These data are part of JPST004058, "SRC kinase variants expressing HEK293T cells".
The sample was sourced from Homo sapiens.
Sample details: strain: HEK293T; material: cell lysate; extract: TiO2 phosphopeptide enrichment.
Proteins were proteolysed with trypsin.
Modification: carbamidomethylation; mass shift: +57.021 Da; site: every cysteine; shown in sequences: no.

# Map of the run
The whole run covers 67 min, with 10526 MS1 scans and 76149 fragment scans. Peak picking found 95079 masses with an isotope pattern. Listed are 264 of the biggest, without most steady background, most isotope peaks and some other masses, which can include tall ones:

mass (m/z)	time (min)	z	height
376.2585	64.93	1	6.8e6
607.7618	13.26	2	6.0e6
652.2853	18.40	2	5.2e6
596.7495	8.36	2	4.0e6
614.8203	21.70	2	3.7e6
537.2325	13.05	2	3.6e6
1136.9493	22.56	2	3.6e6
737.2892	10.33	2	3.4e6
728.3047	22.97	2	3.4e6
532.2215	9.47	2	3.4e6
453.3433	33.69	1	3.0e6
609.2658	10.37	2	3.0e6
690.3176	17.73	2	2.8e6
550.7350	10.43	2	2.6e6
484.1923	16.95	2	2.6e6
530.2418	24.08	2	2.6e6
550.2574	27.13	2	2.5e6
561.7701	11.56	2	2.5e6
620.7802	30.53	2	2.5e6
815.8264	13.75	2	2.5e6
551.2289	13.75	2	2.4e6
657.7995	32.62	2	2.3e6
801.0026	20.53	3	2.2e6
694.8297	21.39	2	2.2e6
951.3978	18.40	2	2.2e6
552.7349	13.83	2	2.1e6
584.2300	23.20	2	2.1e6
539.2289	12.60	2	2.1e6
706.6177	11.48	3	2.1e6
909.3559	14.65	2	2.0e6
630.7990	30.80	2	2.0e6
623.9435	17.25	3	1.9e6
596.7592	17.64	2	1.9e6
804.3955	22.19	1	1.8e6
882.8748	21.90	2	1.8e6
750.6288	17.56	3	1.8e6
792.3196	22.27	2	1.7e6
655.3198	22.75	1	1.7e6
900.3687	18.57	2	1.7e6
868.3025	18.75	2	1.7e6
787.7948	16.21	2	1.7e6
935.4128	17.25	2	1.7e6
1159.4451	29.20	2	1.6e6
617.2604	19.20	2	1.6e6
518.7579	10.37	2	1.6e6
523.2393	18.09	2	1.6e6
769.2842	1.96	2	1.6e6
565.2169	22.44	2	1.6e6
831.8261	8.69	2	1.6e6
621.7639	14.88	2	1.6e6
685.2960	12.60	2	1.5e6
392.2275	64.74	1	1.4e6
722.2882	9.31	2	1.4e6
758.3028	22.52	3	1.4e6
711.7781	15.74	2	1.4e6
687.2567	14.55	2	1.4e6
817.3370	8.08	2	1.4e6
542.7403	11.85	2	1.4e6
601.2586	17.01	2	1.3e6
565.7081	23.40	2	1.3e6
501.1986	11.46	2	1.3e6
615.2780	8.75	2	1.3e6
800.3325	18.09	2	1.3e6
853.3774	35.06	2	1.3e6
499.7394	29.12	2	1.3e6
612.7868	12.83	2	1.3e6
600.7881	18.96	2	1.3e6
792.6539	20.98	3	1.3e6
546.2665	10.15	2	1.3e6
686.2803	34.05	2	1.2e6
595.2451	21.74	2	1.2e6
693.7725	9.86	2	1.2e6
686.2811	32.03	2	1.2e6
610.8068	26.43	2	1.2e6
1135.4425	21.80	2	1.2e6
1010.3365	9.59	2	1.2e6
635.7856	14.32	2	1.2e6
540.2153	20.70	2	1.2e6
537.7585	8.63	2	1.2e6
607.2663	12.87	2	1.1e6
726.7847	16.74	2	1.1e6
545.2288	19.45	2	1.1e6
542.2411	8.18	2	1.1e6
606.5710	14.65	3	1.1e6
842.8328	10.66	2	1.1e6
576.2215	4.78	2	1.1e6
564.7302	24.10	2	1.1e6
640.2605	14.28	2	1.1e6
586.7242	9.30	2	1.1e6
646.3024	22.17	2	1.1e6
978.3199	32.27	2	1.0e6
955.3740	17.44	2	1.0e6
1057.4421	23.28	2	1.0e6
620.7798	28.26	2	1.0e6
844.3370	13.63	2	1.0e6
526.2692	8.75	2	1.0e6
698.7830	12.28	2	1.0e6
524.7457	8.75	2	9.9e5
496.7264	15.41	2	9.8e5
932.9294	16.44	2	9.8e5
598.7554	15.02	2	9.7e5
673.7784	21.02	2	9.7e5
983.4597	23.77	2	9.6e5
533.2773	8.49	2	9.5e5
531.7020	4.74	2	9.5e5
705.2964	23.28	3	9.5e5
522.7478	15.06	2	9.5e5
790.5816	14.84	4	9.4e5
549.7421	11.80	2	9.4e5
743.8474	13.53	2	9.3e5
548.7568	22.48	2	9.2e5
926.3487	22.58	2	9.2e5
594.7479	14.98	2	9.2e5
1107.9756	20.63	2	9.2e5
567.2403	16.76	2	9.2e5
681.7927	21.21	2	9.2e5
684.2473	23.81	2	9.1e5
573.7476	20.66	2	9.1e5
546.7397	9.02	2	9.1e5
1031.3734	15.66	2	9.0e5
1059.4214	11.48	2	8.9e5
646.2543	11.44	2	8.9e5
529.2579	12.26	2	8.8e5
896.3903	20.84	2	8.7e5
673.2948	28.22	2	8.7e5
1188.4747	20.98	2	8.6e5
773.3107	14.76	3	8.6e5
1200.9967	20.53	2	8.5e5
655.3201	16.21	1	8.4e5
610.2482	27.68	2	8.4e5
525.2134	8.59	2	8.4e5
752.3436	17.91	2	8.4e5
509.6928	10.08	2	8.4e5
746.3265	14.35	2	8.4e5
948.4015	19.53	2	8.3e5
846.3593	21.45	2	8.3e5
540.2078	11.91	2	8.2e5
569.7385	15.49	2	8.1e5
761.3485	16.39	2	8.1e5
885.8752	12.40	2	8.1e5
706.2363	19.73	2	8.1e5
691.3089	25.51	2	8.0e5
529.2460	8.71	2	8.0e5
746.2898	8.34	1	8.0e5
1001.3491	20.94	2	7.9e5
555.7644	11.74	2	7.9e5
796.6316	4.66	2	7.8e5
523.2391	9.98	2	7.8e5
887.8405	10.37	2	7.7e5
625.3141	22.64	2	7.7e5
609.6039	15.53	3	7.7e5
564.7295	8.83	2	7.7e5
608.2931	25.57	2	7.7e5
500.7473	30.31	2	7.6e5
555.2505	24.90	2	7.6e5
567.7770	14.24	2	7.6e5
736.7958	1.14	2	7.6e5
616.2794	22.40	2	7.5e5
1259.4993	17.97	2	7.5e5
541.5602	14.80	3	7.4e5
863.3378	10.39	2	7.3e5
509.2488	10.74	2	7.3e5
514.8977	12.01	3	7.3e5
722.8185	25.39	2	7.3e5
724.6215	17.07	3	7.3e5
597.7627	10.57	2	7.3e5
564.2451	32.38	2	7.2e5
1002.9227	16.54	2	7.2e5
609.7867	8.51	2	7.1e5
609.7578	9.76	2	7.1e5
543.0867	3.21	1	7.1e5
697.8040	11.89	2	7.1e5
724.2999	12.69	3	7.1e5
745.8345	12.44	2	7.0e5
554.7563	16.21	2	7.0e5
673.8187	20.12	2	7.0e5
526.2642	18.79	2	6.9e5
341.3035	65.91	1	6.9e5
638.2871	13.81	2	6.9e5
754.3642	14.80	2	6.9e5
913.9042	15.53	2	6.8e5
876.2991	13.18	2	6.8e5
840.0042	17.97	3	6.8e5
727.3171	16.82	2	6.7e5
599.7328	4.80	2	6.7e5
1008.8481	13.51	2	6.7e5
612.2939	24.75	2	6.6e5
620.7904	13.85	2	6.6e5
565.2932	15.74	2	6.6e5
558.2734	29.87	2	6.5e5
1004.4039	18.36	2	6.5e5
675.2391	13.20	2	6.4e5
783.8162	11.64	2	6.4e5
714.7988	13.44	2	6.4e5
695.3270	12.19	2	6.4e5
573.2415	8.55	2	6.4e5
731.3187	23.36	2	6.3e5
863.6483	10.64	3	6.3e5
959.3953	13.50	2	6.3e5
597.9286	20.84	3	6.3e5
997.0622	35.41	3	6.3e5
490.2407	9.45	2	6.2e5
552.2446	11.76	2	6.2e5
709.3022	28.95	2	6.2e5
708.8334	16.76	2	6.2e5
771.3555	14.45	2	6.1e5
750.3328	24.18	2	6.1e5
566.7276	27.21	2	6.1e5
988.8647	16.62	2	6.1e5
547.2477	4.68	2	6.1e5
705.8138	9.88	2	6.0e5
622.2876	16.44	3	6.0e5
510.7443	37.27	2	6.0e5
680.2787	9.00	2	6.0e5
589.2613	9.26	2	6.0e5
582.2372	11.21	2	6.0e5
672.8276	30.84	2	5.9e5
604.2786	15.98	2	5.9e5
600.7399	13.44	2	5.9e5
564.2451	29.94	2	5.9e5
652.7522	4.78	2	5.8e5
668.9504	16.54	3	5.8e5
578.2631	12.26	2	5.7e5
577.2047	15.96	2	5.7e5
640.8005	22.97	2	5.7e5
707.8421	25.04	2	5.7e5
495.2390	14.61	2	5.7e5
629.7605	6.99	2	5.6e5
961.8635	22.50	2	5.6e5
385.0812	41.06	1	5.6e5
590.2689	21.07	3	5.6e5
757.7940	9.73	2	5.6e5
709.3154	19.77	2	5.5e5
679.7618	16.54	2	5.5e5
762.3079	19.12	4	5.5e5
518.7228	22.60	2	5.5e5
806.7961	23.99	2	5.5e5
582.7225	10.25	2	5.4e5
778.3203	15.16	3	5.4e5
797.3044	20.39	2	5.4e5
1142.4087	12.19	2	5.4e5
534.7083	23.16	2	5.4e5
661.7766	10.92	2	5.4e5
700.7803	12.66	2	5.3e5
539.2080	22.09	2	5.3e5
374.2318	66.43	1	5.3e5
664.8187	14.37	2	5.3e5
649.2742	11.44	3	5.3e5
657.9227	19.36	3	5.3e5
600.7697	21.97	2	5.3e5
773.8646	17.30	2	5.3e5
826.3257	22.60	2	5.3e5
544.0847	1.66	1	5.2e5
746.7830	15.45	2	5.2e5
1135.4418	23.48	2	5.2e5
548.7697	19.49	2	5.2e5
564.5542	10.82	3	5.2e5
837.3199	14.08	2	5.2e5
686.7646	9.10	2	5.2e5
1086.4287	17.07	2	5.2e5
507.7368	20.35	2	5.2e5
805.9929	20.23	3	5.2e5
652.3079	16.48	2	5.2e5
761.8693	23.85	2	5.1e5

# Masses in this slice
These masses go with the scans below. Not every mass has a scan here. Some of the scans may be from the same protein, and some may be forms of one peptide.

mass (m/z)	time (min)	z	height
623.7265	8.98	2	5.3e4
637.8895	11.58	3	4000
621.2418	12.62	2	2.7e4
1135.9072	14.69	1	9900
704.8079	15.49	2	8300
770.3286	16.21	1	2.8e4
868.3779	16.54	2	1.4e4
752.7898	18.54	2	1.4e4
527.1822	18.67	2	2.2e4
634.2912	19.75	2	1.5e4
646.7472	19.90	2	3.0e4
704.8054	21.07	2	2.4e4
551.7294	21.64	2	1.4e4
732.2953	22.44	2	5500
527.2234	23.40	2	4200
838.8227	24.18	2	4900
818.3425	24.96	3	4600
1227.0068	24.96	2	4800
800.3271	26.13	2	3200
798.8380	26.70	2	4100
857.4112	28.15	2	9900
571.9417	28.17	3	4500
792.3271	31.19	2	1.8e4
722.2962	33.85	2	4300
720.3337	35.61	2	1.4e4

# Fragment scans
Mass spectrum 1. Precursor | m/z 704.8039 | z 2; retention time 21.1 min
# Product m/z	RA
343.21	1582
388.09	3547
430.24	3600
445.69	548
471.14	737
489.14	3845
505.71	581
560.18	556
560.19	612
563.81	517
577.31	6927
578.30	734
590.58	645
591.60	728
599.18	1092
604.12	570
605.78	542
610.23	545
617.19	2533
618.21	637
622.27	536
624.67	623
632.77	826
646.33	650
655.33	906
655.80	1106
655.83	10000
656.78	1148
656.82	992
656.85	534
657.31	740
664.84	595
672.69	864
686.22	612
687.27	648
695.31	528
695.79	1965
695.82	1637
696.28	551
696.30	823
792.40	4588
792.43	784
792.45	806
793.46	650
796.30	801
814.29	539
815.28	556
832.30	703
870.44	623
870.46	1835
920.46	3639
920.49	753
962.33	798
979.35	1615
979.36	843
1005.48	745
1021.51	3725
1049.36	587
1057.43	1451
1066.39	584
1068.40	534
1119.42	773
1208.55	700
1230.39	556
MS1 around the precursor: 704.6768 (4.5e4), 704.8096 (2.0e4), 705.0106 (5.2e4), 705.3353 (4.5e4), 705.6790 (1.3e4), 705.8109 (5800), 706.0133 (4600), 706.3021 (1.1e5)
Fragment assignments: 343.21: y(3) +APR, 430.24: y(4) +S, 577.31: y(5) +F, 792.40: y(7) +SQ, 920.46: y(8) +Q, 1021.51: y(9) +T, 632.77: y(10)^2 +Y[+79.9663], 388.09: b(3) +SGY[+79.9663], 489.14: b(4) +T, 617.19: b(5) +Q, 832.30: b(7) +SQ, 979.35: b(8) +F, 1066.39: b(9) +S, 471.14: b(4)-H2O, 599.18: b(5)-H2O, 686.22: b(6)-H2O, 814.29: b(7)-H2O, 962.33: b(8)-NH3, 1049.36: b(9)-NH3, 1119.42: b(10)-H2O, 655.80: p-H3PO4^2, 695.79: p-H2O^2, 696.28: p-NH3^2, 560.18: int. Y[+79.9663]TQS
Proposed peptides: {"SGY[+79.9663]TQSQFSAPR": "secure"}
Source protein: Caprin-1 (CAPRIN1, Q14444)

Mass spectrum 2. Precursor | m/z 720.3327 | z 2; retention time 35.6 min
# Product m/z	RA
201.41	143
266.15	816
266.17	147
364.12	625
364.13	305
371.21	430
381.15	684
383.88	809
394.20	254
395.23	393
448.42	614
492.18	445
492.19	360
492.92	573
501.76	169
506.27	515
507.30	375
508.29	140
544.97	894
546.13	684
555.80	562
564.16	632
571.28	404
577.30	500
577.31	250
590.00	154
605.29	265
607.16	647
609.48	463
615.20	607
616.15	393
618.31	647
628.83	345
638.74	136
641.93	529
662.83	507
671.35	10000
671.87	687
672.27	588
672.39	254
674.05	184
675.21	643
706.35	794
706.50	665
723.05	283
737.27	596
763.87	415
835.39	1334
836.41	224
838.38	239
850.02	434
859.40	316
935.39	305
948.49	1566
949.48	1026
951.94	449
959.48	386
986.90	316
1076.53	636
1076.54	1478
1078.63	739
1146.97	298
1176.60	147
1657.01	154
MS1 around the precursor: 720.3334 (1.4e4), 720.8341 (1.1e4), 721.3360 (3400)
Fragment assignments: 506.27: y(4), 577.31: y(5) +A, 706.35: y(6) +E, 835.39: y(7) +E, 948.49: y(8) +L, 1076.54: y(9) +Q, 364.13: b(3) +S[+79.9663]PV, 492.19: b(4) +Q, 266.15: b(3)-H3PO4, 394.20: b(4)-H3PO4, 507.30: b(5)-H3PO4, 836.41: b(8)-H3PO4, 671.35: p-H3PO4^2
Proposed peptides: {"S[+79.9663]PVQLEEAPFSR": "secure"}
Source protein: Protein phosphatase 1 regulatory subunit 12C (PPP1R12C, Q9BZL4)

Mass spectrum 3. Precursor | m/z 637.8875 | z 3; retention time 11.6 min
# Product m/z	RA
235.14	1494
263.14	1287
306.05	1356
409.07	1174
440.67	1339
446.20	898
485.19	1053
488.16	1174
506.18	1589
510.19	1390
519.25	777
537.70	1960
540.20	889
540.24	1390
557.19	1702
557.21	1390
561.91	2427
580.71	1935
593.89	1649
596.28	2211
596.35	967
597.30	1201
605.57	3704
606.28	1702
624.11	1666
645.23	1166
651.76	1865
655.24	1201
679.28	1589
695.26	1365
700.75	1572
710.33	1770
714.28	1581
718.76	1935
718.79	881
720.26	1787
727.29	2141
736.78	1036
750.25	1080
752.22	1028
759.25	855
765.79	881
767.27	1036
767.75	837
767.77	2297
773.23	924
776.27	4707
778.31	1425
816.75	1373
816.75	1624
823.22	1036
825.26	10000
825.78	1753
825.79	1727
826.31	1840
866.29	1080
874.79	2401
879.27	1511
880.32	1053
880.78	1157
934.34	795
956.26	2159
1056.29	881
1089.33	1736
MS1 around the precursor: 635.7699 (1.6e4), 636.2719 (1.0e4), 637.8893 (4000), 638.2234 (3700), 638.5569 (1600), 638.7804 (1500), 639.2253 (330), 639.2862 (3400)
Fragment assignments: 880.32: y(7), 440.67: y(7)^2, 767.75: y(12)^2, 825.26: y(13)^2 +D, 874.79: y(14)^2 +V, 263.14: b(2) +YV, 1089.33: b(9), 596.28: y(5)-H3PO4, 718.76: y(12)-H3PO4^2, 776.27: y(13)-H3PO4^2, 816.75: y(13)-NH3^2, 825.79: y(14)-H3PO4^2, 866.29: y(14)-NH3^2, 934.34: b(8)-H3PO4, 235.14: a(2), 488.16: int. DEEN
Proposed peptides: {"YVDEENS[+79.9663]DGETS[+79.9663]NHR": "favoured", "YVDEENS[+79.9663]DGET[+79.9663]SNHR": "outside chance"}
Same sequence; the site is what is uncertain.
Source protein: Protein KRI1 homolog (KRI1, Q8N9T8)

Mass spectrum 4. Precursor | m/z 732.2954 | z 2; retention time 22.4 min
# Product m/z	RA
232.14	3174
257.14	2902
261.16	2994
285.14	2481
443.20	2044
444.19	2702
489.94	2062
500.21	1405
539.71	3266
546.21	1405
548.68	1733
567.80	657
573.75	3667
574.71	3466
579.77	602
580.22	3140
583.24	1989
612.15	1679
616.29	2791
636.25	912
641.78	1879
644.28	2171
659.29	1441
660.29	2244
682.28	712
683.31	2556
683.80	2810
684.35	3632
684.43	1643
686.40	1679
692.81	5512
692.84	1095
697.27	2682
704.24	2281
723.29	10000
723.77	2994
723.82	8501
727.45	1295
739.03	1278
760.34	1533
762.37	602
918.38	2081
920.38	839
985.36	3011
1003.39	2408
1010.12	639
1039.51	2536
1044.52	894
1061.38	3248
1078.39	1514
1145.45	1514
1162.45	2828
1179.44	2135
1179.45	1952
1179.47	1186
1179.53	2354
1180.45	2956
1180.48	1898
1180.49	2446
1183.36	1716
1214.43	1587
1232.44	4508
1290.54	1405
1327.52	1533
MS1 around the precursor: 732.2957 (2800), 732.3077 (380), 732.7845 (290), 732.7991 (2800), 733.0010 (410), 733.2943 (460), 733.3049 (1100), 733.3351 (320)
Fragment assignments: 232.14: y(2) +GR, 704.24: y(5) +Y[+79.9663]NN[+0.9840], 918.38: y(7) +LT, 1078.39: y(8) +C, 539.71: y(8)^2, 1179.45: y(9) +T, 285.14: b(2) +HF, 546.21: b(4) +TC, 659.29: b(5) +L, 760.34: b(6) +T, 1003.39: b(7) +Y[+79.9663], 1232.44: b(9) +NN[+0.9840], 443.20: y(4)-H2O, 444.19: y(4)-NH3, 1061.38: y(8)-NH3, 985.36: b(7)-H2O, 1214.43: b(9)-H2O, 257.14: a(2), 683.31: p-H3PO4^2, 723.29: p-H2O^2, 723.77: p-NH3^2
Proposed peptides: {"HFTCLTY[+79.9663]NN[+0.9840]GR": "outside chance"}
Source protein: DNA-directed RNA polymerase I subunit RPA49 (POLR1E, Q9GZS1), if the peptide is right

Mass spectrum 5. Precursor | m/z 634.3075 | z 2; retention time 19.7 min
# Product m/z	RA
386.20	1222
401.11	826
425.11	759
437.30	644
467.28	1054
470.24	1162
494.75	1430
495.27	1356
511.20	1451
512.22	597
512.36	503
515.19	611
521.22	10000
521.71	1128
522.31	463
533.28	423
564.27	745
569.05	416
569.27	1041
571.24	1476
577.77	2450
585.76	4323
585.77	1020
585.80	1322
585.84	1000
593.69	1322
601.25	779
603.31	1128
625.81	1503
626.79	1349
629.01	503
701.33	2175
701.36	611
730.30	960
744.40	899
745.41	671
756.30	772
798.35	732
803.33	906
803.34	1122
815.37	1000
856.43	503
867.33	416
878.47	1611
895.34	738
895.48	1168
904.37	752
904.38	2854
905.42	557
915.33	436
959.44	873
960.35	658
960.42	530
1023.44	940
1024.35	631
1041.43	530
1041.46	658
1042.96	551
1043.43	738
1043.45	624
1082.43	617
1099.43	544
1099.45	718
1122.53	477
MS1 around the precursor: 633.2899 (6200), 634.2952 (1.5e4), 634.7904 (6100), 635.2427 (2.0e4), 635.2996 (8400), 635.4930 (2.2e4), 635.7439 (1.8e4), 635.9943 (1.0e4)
Fragment assignments: 803.33: y(6), 904.38: y(7) +T, 1041.43: y(8) +H, 521.22: y(8)^2, 577.77: y(9)^2 +L, 522.31: b(5), 878.47: b(8) +ENL, 1023.44: y(8)-H2O, 512.22: y(8)-H2O^2
Proposed peptides: {"ILHTGENLY[+79.9663]K": "uncertain", "IIHTGENLY[+79.9663]K": "uncertain"}
The sequence fits with Ile and with Leu.
Source protein: Zinc finger protein 107 (ZNF107, Q9UII5)

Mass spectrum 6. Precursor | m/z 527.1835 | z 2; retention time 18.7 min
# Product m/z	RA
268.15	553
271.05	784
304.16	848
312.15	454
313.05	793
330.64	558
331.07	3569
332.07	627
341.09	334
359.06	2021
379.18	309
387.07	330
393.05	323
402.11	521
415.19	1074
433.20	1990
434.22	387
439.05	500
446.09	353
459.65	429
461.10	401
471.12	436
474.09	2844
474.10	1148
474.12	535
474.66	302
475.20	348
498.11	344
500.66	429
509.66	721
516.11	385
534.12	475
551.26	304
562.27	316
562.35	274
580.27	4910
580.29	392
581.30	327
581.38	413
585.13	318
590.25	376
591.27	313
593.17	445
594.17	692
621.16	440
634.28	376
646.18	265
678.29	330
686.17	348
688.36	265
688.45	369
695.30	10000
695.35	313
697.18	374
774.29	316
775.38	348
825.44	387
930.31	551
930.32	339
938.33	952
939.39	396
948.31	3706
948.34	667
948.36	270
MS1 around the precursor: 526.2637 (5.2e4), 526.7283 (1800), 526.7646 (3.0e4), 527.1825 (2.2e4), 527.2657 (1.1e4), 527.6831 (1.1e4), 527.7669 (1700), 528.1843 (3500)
Fragment assignments: 304.16: y(2) +ER, 433.20: y(3) +E, 580.27: y(4) +F, 695.30: y(5) +D, 938.33: y(6) +Y[+79.9663], 359.06: b(2) +DY[+79.9663], 474.09: b(3) +D, 621.16: b(4) +F, 415.19: y(3)-H2O, 562.27: y(4)-H2O, 331.07: a(2), 446.09: a(3), 593.17: a(4)
Proposed peptides: {"DY[+79.9663]DFEER": "secure"}
Source protein: Zinc finger matrin-type protein 2 (ZMAT2, Q96NC0)

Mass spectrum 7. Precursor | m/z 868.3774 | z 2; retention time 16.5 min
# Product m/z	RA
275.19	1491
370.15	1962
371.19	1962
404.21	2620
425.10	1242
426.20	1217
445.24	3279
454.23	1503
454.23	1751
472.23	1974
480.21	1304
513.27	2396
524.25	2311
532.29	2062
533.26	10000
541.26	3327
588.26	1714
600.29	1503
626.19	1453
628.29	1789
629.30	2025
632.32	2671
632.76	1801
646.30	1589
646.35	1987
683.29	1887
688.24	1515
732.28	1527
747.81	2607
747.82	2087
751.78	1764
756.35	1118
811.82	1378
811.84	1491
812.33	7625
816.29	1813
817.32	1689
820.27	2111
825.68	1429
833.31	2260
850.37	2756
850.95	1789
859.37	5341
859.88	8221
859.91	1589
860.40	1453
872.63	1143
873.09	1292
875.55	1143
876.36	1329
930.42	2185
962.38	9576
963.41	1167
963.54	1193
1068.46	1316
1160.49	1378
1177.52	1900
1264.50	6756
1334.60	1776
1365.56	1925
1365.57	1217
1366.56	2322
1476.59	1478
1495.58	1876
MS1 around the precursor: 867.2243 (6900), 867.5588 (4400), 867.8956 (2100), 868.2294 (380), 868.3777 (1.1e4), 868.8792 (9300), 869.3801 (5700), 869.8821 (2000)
Fragment assignments: 404.21: y(3) +EQK, 533.26: y(4) +E, 632.32: y(5) +V, 962.38: y(7) +SY[+79.9663], 1264.50: y(10) +SSQ, 632.76: y(10)^2, 1365.56: y(11) +T, 683.29: y(11)^2, 747.81: y(12)^2 +E, 811.84: y(13)^2 +Q, 371.19: b(3) +LQE, 646.30: b(6) +TSS, 1476.59: y(12)-H2O, 454.23: b(4)-H2O, 541.26: b(5)-H2O, 628.29: b(6)-H2O, 756.35: b(7)-H2O, 859.37: p-H2O^2, 1366.56: y(11) M+1
Proposed peptides: {"LQETSSQSY[+79.9663]VEEQK": "probable"}
Source protein: Protein KRI1 homolog (KRI1, Q8N9T8)

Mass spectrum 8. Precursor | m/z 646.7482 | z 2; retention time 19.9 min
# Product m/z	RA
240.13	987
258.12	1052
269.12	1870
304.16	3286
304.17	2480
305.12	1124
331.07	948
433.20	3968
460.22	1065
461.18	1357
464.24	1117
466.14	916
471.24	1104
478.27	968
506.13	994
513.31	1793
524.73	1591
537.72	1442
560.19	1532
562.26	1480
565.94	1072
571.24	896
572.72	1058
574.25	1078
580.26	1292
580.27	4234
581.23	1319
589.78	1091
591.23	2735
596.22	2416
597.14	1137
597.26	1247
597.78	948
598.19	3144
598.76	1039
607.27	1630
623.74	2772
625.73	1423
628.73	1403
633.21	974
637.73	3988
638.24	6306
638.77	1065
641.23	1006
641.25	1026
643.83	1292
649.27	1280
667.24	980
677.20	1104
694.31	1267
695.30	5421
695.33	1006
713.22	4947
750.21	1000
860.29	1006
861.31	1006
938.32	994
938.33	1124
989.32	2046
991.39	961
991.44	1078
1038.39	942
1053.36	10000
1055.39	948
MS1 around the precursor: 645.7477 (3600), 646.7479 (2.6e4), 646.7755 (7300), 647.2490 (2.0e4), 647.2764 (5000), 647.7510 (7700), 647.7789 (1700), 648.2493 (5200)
Compared with scan 6, this peptide measures about 239.13 Da heavier. Shared peaks include that scan's y(2), y(3), y(4), y(5) and y(6). Moved by the same mass: scan 6's b(2) to 598.19 (b(4) here), b(3) to 713.22 (b(5) here), b(4) to 860.29 (b(6) here).
Fragment assignments: 304.16: y(2) +ER, 433.20: y(3) +E, 580.27: y(4) +F, 695.30: y(5) +D, 938.33: y(6) +Y[+79.9663], 1053.36: y(7) +D, 591.23: y(8)^2 +K, 240.13: b(2) +[-17.0265]-QK, 598.19: b(4) +DY[+79.9663], 713.22: b(5) +D, 860.29: b(6) +F, 989.32: b(7) +E, 562.26: y(4)-H2O, 637.73: p-H2O^2, 638.24: p-NH3^2, 506.13: int. Y[+79.9663]DF
Proposed peptides: {"[-17.0265]-QKDY[+79.9663]DFEER": "secure"}
Source protein: Zinc finger matrin-type protein 2 (ZMAT2, Q96NC0)

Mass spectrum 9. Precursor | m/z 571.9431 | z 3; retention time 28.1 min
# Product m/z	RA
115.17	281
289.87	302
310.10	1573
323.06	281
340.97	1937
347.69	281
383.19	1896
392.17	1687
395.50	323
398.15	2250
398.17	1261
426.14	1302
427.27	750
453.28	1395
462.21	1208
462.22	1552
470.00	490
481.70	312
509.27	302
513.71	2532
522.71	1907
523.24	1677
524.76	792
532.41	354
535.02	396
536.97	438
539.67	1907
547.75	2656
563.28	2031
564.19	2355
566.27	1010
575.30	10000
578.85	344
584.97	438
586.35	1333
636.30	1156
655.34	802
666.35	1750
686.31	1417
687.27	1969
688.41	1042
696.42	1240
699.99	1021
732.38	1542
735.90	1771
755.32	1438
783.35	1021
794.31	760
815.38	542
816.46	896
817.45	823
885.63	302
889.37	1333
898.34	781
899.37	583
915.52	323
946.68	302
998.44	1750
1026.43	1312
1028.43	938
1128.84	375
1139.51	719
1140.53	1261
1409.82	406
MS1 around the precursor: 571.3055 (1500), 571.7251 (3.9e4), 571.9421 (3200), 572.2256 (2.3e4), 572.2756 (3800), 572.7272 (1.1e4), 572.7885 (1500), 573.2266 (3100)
Fragment assignments: 462.22: y(4), 575.30: y(5) +L, 735.90: y(13)^2, 783.35: b(6), 392.17: b(6)^2, 1026.43: b(8) +DQ, 513.71: b(8)^2, 1139.51: b(9) +I, 563.28: y(10)-NH3^2, 426.14: b(3)-H2O, 566.27: p-NH3^3, 453.28: int. LKPN
Proposed peptides: {"Y[+79.9663]SLKPNDQILAEDK": "probable"}
Source protein: Adenosine kinase (ADK, P55263)

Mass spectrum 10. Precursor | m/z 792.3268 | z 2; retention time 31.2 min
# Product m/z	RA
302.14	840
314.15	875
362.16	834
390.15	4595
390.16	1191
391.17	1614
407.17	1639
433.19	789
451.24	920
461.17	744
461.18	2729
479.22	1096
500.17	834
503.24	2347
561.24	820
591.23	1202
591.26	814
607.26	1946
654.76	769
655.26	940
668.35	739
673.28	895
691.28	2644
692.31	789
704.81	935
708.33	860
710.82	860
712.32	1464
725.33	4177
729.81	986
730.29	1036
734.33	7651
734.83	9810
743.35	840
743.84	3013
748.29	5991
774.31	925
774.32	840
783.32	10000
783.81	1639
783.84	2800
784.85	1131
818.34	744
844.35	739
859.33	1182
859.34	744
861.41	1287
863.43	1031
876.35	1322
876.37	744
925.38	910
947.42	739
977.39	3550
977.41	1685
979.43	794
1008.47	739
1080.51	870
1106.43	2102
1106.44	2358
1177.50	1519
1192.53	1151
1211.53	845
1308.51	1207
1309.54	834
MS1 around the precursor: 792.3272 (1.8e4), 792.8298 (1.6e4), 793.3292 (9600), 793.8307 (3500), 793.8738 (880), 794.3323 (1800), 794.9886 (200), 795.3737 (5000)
Fragment assignments: 500.17: y(4), 748.29: y(6) +FT, 876.35: y(7) +Q, 977.39: y(8) +T, 1106.44: y(9) +E, 654.76: y(11)^2 +MA, 407.17: b(3) +QFM, 607.26: b(5) +AE, 1308.51: b(11), 503.24: y(5)-H3PO4, 730.29: y(6)-H2O, 859.33: y(7)-NH3, 1008.47: y(9)-H3PO4, 390.15: b(3)-NH3, 461.18: b(4)-NH3, 691.28: b(6)-NH3, 743.35: p-H3PO4^2, 783.32: p-H2O^2, 783.81: p-NH3^2, 302.14: int. AET, 655.26: y(11)^2 M+1
Proposed peptides: {"QFMAETQFTS[+79.9663]GEK": "probable"}
Source protein: Caprin-1 (CAPRIN1, Q14444)

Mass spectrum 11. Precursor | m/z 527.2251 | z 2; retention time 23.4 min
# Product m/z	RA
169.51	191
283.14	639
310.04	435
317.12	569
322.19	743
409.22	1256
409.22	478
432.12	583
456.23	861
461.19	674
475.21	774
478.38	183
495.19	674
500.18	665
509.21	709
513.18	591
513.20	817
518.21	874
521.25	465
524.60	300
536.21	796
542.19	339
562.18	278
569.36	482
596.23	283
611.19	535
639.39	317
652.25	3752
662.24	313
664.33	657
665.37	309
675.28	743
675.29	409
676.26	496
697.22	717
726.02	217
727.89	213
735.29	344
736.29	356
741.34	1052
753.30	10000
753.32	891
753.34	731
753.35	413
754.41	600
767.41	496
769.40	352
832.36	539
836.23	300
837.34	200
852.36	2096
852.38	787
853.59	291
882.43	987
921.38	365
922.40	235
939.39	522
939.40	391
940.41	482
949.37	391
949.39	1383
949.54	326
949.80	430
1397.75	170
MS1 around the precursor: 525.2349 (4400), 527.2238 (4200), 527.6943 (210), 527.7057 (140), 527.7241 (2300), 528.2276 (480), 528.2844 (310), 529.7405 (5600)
Fragment assignments: 322.19: y(2) +FR, 409.22: y(3) +S, 652.25: y(4) +Y[+79.9663], 753.30: y(5) +T, 852.36: y(6) +V, 939.40: y(7) +S, 735.29: y(5)-H2O, 921.38: y(7)-H2O, 461.19: y(7)-H2O^2, 283.14: b(3)-H2O, 518.21: p-H2O^2, 432.12: int. TY[+79.9663]S
Proposed peptides: {"NSVTY[+79.9663]SFR": "secure"}
Source protein: IQ motif and SEC7 domain-containing protein 1 (IQSEC1, Q6DN90)

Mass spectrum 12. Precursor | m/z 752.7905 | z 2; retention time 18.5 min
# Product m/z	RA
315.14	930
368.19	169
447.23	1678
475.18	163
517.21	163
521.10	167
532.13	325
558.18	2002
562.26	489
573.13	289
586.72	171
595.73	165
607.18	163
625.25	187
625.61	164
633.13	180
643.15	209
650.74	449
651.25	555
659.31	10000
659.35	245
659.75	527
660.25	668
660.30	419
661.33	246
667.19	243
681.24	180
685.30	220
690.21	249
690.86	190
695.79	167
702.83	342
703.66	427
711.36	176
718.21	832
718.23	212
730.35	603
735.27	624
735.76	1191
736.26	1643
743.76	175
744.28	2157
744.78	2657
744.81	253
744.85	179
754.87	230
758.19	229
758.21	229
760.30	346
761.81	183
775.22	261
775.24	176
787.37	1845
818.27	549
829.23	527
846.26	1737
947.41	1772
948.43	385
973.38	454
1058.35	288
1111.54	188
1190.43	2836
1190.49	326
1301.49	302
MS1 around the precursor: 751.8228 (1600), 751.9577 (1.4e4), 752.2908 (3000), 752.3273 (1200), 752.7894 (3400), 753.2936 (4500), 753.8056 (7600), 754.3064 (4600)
Fragment assignments: 447.23: y(4), 562.26: y(5) +D, 659.31: y(6) +P, 730.35: y(7) +A, 787.37: y(8) +G, 947.41: y(9) +C, 1190.43: y(10) +Y[+79.9663], 659.75: y(11)^2 +Q, 315.14: b(2) +WQ, 558.18: b(3) +Y[+79.9663], 718.21: b(4) +C, 775.22: b(5) +G, 846.26: b(6) +A, 1058.35: b(8) +PD, 586.72: y(10)-H2O^2, 650.74: y(11)-H2O^2, 651.25: y(11)-NH3^2, 758.21: b(5)-NH3, 829.23: b(6)-NH3, 690.21: a(4), 818.27: a(6), 744.28: p-NH3^2, 532.13: int. QY[+79.9663]C, 660.25: y(11)^2 M+1, 744.78: p-NH3^2 M+1
Proposed peptides: {"WQY[+79.9663]CGAPDGSQR": "secure"}
Source protein: DNA-directed RNA polymerase I subunit RPA49 (POLR1E, Q9GZS1)

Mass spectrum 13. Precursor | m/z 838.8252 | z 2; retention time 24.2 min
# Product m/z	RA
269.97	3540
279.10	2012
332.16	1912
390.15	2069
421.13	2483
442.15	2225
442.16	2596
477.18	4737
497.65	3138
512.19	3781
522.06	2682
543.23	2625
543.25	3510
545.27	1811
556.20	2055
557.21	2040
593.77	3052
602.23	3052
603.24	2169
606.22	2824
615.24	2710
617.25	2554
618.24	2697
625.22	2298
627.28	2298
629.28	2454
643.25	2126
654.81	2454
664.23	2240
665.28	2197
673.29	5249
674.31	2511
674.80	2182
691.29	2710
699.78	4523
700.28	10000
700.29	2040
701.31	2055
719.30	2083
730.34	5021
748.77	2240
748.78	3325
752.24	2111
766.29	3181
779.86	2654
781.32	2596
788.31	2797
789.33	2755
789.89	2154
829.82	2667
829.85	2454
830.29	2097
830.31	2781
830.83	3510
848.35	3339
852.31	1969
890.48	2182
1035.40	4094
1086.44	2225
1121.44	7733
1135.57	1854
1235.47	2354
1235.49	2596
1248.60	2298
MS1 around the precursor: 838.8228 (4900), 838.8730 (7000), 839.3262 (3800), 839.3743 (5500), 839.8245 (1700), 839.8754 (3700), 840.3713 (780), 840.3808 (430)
Fragment assignments: 477.18: y(3) +SY[+79.9663]K, 606.22: y(4) +E, 719.30: y(5) +L, 848.35: y(6) +E, 1121.44: y(9) +SGE, 1235.49: y(10) +N, 618.24: y(10)^2, 699.78: y(11)^2 +Y, 279.10: b(2) +YD, 442.16: b(3) +Y, 556.20: b(4) +N, 643.25: b(5) +S, 748.78: y(12)-NH3^2, 625.22: b(5)-H2O, 829.82: p-H2O^2, 830.31: p-NH3^2
Proposed peptides: {"YDYNSGEELESY[+79.9663]K": "secure"}
Source protein: Serine-threonine kinase receptor-associated protein (STRAP, Q9Y3F4)

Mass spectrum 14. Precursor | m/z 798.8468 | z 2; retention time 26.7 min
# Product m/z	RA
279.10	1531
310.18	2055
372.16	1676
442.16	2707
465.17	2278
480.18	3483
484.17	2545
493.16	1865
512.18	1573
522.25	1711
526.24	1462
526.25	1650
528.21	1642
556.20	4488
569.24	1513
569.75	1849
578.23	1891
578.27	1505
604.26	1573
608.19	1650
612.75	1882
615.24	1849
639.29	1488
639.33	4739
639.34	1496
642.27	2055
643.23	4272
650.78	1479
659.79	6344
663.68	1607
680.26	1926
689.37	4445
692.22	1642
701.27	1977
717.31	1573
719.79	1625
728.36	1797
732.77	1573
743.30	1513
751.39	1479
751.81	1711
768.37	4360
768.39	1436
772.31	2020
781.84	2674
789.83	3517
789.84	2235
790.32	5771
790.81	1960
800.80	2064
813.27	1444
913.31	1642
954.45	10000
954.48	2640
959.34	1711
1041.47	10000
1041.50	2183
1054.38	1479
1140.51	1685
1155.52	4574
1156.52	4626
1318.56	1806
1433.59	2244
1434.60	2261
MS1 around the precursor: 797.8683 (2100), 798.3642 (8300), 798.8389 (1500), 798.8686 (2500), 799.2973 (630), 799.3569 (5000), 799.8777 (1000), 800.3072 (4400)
Compared with scan 13, this peptide measures about 79.96 Da lighter. The peaks in common include scan 13's b(2), b(3) and b(4). Shifted by that mass, divided by the ion's charge: that scan's y(4) to 526.25, y(5) to 639.33, y(9) to 1041.47, y(10) to 1155.52, y(11)^2 to 659.79.
Fragment assignments: 310.18: y(2) +YK, 526.25: y(4) +ES, 639.33: y(5) +L, 768.37: y(6) +E, 954.45: y(8) +GE, 1041.47: y(9) +S, 1155.52: y(10) +N, 1318.56: y(11) +Y, 659.79: y(11)^2, 1433.59: y(12) +D, 717.31: y(12)^2, 279.10: b(2) +YD, 442.16: b(3) +Y, 556.20: b(4) +N, 643.23: b(5) +S, 569.75: y(10)-NH3^2, 650.78: y(11)-H2O^2, 1054.38: b(9)-NH3, 528.21: a(4), 615.24: a(5), 789.83: p-H2O^2, 790.32: p-NH3^2, 1156.52: y(10) M+1, 1434.60: y(12) M+1
Proposed peptides: {"YDYNSGEELESYK": "probable"}
Source protein: Serine-threonine kinase receptor-associated protein (STRAP, Q9Y3F4)

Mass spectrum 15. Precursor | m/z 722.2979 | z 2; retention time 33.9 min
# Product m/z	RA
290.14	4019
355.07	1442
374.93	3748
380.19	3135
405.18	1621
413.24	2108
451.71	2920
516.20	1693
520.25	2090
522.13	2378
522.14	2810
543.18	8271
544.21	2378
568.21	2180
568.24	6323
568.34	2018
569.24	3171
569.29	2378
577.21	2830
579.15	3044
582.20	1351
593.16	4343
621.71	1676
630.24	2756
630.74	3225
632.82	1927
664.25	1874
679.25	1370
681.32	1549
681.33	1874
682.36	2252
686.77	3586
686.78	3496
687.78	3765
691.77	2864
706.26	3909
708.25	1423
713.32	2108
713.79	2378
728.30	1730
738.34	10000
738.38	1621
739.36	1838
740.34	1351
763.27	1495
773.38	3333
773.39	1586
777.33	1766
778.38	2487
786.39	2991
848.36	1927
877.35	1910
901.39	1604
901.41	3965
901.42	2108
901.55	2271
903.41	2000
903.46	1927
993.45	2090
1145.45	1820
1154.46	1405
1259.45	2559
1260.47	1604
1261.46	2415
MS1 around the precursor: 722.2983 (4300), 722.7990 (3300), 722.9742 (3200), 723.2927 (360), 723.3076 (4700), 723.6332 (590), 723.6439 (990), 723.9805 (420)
Fragment assignments: 405.18: y(3) +DDR, 568.24: y(4) +Y, 681.32: y(5) +L, 738.34: y(6) +G, 901.41: y(7) +Y, 1259.45: y(9) +DY[+79.9663], 630.24: y(9)^2, 686.78: y(10)^2 +L, 543.18: b(4), 706.26: b(5) +Y, 763.27: b(6) +G, 1154.46: b(9) +LYD, 621.71: y(9)-NH3^2, 713.79: p-NH3^2, 522.13: int. DY[+79.9663]Y, 577.21: int. Y[+79.9663]YGL, 579.15: int. DY[+79.9663]YG, 630.74: y(9)^2 M+1
Proposed peptides: {"ALDY[+79.9663]YGLYDDR": "secure"}
Source protein: Putative RNA-binding protein 15B (RBM15B, Q8NDT2)

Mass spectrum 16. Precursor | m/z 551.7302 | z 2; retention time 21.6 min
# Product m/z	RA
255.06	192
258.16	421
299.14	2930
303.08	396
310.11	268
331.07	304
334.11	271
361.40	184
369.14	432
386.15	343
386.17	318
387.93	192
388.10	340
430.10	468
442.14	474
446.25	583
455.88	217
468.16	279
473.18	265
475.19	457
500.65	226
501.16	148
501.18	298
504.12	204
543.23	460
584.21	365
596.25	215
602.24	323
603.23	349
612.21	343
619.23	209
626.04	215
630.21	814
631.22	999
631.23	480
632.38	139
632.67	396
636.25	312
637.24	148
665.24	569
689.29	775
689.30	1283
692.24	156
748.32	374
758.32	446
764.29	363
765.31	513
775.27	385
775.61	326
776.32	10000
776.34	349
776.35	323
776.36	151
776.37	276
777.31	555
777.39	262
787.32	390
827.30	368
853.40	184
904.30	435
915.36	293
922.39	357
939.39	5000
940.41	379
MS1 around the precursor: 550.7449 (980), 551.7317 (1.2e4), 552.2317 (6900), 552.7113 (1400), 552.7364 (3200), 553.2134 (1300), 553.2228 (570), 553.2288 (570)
Fragment assignments: 689.29: y(5), 776.32: y(6) +S, 939.39: y(7) +Y, 827.30: b(6), 758.32: y(6)-H2O, 299.14: a(2), 386.17: a(3), 331.07: int. SY[+79.9663]
Proposed peptides: {"YYSY[+79.9663]GLEK": "secure"}
Source protein: La-related protein 1 (LARP1, Q6PKG0)

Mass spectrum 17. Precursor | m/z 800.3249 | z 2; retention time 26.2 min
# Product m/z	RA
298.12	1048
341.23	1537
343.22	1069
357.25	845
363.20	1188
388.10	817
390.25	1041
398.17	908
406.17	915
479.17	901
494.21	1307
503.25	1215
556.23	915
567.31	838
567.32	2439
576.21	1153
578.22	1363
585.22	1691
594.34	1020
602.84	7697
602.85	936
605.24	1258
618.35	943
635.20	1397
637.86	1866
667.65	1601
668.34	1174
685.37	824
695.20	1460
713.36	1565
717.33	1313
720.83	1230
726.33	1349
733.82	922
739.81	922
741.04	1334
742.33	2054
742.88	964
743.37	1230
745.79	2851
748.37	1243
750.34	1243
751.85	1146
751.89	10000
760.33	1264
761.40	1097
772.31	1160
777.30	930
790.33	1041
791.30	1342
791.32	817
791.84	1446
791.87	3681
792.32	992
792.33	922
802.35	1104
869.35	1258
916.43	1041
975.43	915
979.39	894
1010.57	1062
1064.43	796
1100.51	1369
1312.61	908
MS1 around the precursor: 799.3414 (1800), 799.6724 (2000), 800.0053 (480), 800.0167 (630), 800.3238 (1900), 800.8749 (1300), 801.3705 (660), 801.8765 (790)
Fragment assignments: 494.21: b(4), 503.25: y(5)-H3PO4, 605.24: b(5)-H2O, 791.32: p-H2O^2
Proposed peptides: {"QFM[+15.9949]AETQFTS[+79.9663]GEK": "outside chance", "QFM[+15.9949]AET[+79.9663]QFTSGEK": "outside chance", "QFM[+15.9949]AETQFT[+79.9663]SGEK": "outside chance"}
Same sequence; the site is what is uncertain.
Source protein: Caprin-1 (CAPRIN1, Q14444), if the peptide is right

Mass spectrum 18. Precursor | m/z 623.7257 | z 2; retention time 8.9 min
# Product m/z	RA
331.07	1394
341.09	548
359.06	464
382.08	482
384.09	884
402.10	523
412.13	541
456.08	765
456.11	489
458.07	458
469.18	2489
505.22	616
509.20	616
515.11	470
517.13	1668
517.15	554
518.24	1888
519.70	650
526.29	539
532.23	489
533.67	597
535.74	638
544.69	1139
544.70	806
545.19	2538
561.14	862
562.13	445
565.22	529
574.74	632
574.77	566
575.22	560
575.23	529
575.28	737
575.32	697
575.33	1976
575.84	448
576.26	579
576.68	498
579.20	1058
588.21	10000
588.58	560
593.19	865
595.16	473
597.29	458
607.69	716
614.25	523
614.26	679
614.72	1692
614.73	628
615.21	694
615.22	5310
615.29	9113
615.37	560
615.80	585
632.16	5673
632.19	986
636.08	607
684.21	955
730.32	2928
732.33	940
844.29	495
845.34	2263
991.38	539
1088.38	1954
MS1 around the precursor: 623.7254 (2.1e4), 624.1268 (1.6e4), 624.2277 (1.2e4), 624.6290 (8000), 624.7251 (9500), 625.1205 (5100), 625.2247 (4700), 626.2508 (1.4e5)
Fragment assignments: 518.24: y(3) +Y[+79.9663]KK, 615.29: y(4) +P, 730.32: y(5) +D, 845.34: y(6) +D, 1088.38: y(7) +Y[+79.9663], 544.69: y(7)^2, 588.21: y(8)^2 +S, 402.10: b(3) +ASY[+79.9663], 517.13: b(4) +D, 632.16: b(5) +D, 579.20: y(8)-H2O^2, 384.09: b(3)-H2O, 574.74: p-H3PO4^2, 614.72: p-H2O^2, 615.21: p-NH3^2, 331.07: int. SY[+79.9663], 359.06: int. Y[+79.9663]D, 456.11: int. DPY[+79.9663], 469.18: int. PY[+79.9663]K
Proposed peptides: {"ASY[+79.9663]DDPY[+79.9663]KK": "secure"}
Source protein: RNA-binding protein 14 (RBM14, Q96PK6)

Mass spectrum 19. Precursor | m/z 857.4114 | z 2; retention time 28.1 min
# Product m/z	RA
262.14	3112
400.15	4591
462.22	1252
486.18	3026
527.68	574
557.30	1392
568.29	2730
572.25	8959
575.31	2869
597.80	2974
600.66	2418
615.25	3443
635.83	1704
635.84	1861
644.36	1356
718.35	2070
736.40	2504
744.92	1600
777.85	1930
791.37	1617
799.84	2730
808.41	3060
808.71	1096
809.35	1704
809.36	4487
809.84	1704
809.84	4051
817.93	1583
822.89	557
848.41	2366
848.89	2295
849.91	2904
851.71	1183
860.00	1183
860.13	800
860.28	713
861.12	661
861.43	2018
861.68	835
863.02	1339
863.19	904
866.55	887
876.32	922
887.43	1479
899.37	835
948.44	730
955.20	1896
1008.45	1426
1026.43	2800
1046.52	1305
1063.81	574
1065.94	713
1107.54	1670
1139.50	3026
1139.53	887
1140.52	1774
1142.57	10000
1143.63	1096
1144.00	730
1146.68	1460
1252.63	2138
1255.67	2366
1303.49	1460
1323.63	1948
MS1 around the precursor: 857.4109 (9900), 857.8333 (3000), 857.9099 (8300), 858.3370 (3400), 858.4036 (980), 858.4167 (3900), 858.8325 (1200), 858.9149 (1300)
The same neutral mass as scan 9, in a different charge state and at about the same time. Shared peaks include that scan's b(8), b(9), y(4) and y(5).
Fragment assignments: 262.14: y(2) +DK, 462.22: y(4) +AE, 575.31: y(5) +L, 1142.57: y(10), 635.83: y(11)^2 +K, 572.25: b(4), 1026.43: b(8), 1139.50: b(9) +I, 1323.63: b(11) +LA, 557.30: y(5)-H2O, 808.41: p-H3PO4^2, 848.41: p-H2O^2, 848.89: p-NH3^2
Proposed peptides: {"Y[+79.9663]SLKPNDQILAEDK": "probable", "YS[+79.9663]LKPNDQILAEDK": "outside chance"}
Same sequence; the site is what is uncertain.
Source protein: Adenosine kinase (ADK, P55263)

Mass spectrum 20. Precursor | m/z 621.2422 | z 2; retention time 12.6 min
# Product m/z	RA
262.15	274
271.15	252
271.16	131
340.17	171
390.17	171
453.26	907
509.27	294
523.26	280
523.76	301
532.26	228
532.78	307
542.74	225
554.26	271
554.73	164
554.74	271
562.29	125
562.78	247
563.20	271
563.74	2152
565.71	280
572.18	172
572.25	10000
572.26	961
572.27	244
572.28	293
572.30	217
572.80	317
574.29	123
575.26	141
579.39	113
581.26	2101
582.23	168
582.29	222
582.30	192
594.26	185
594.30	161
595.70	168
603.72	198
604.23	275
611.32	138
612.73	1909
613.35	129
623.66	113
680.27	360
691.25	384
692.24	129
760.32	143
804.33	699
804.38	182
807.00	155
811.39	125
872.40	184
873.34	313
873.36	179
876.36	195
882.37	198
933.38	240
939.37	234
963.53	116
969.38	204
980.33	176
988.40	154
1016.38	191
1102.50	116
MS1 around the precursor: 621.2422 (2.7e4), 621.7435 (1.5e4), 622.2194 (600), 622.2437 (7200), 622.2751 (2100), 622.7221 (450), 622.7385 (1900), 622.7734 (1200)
Fragment assignments: 262.15: y(2) +SR, 804.33: y(6), 271.15: b(2) +RN, 680.27: b(5) +S[+79.9663]LE, 980.33: b(7) +GY[+79.9663], 873.36: y(7)-H3PO4, 453.26: b(4)-H3PO4, 582.30: b(5)-H3PO4, 969.38: b(8)-H3PO4, 572.25: p-H3PO4^2, 612.73: p-NH3^2
Proposed peptides: {"RNS[+79.9663]LEGY[+79.9663]SR": "secure"}
Source protein: Putative RNA-binding protein 15B (RBM15B, Q8NDT2)

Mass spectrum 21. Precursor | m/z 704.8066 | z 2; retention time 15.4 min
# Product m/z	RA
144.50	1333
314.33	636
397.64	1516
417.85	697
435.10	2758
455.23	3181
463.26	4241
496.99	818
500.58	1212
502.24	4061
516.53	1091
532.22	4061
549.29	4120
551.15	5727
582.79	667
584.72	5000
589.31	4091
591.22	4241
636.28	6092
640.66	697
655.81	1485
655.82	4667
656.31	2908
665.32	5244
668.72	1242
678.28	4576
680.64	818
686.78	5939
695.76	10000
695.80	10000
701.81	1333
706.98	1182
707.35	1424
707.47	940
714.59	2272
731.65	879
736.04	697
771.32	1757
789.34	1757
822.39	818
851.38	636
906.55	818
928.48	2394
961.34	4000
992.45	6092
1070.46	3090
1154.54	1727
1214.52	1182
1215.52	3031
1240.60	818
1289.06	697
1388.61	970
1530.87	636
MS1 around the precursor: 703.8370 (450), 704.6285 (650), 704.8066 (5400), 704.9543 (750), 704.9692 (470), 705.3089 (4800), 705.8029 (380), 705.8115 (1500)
Fragment assignments: 789.34: y(7), 1070.46: y(10) +PPS, 1214.52: y(12) +SG, 636.28: y(13)^2 +G, 771.32: y(7)-H2O, 655.81: p-H3PO4^2, 695.80: p-H2O^2
Proposed peptides: {"HGSGPPSSGGGLY[+79.9663]R": "probable"}
Source protein: Chromobox protein homolog 8 (CBX8, Q9HC52)

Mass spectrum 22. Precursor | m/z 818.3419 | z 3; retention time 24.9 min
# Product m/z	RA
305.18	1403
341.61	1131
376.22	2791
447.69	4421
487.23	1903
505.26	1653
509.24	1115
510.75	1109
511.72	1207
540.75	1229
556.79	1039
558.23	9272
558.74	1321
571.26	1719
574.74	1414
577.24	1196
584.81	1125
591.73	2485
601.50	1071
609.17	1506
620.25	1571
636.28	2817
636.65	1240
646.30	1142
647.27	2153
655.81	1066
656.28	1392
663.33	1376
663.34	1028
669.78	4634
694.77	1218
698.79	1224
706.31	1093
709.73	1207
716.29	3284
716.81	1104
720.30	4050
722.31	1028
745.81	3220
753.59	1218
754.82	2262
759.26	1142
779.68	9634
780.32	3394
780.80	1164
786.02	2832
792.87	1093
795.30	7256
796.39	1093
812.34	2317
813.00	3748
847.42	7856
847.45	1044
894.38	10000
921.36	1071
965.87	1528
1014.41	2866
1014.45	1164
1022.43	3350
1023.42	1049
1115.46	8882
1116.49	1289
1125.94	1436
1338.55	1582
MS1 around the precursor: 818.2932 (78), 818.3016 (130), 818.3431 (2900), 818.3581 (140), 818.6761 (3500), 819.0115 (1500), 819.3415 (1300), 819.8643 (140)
Fragment assignments: 305.18: y(3) +TGK, 376.22: y(4) +A, 505.26: y(5) +E, 663.33: y(7) +SA, 847.42: y(9) +PS, 1014.41: y(10) +S[+79.9663], 1115.46: y(11) +T, 558.23: y(11)^2, 636.28: y(13)^2 +GV, 716.29: y(14)^2 +C, 780.32: y(15)^2 +Q, 341.61: b(5)^2, 795.30: b(6) +L, 894.38: b(7) +V, 447.69: b(7)^2, 1022.43: b(8) +Q, 511.72: b(8)^2, 591.73: b(9)^2 +C, 620.25: b(10)^2 +G, 1338.55: b(11) +V, 669.78: b(11)^2, 720.30: b(12)^2 +T, 646.30: y(7)-NH3, 509.24: y(11)-H3PO4^2, 796.39: b(7)-H3PO4, 571.26: b(10)-H3PO4^2, 754.82: b(13)-H3PO4^2, 965.87: b(17)-H2O^2, 812.34: p-H2O^3
Proposed peptides: {"RQDS[+79.9663]DLVQCGVTS[+79.9663]PSSAEATGK": "secure"}
Source protein: Chromobox protein homolog 8 (CBX8, Q9HC52)

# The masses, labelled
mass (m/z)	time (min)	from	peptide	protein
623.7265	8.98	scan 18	ASY[+79.9663]DDPY[+79.9663]KK	RBM14
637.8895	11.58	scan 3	YVDEENS[+79.9663]DGETS[+79.9663]NHR (site uncertain)	KRI1
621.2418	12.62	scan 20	RNS[+79.9663]LEGY[+79.9663]SR	RBM15B
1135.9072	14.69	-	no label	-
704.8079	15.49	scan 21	HGSGPPSSGGGLY[+79.9663]R	CBX8
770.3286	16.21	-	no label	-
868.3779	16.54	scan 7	LQETSSQSY[+79.9663]VEEQK	KRI1
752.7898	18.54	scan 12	WQY[+79.9663]CGAPDGSQR	POLR1E
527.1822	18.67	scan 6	DY[+79.9663]DFEER	ZMAT2
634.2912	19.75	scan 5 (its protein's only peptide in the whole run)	ILHTGENLY[+79.9663]K (I or L uncertain)	ZNF107 (rests on one peptide)
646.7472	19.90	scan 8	[-17.0265]-QKDY[+79.9663]DFEER	ZMAT2
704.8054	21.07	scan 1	SGY[+79.9663]TQSQFSAPR	CAPRIN1
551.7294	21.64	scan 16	YYSY[+79.9663]GLEK	LARP1
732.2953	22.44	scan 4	HFTCLTY[+79.9663]NN[+0.9840]GR (only a guess)	POLR1E, if the peptide is right
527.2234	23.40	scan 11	NSVTY[+79.9663]SFR	IQSEC1
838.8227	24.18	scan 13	YDYNSGEELESY[+79.9663]K	STRAP
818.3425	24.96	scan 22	RQDS[+79.9663]DLVQCGVTS[+79.9663]PSSAEATGK	CBX8
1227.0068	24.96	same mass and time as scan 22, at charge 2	RQDS[+79.9663]DLVQCGVTS[+79.9663]PSSAEATGK	CBX8
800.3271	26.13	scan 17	QFM[+15.9949]AETQFTS[+79.9663]GEK (only a guess)	CAPRIN1, if the peptide is right
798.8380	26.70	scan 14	YDYNSGEELESYK	STRAP
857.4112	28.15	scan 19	Y[+79.9663]SLKPNDQILAEDK (site uncertain)	ADK
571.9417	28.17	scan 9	Y[+79.9663]SLKPNDQILAEDK	ADK
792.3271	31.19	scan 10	QFMAETQFTS[+79.9663]GEK	CAPRIN1
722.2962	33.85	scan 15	ALDY[+79.9663]YGLYDDR	RBM15B
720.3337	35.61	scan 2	S[+79.9663]PVQLEEAPFSR	PPP1R12C

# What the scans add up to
- Scans 1 and 10: 2 peptides of Caprin-1 (CAPRIN1, Q14444). These scans cover residues 298-310 and 649-660 of its 709 residues. Scan 17 may belong here too.
- Scans 3 and 7: 2 peptides of Protein KRI1 homolog (KRI1, Q8N9T8). These scans cover residues 130-158 of its 703 residues.
- Scans 6 and 8: 2 peptides of Zinc finger matrin-type protein 2 (ZMAT2, Q96NC0). These scans cover residues 137-145 of its 199 residues.
- Scans 15 and 20: 2 peptides of Putative RNA-binding protein 15B (RBM15B, Q8NDT2). These scans cover residues 303-313 and 560-568 of its 890 residues.
- Scans 21 and 22: 2 peptides of Chromobox protein homolog 8 (CBX8, Q9HC52). These scans cover residues 253-274 and 309-322 of its 389 residues.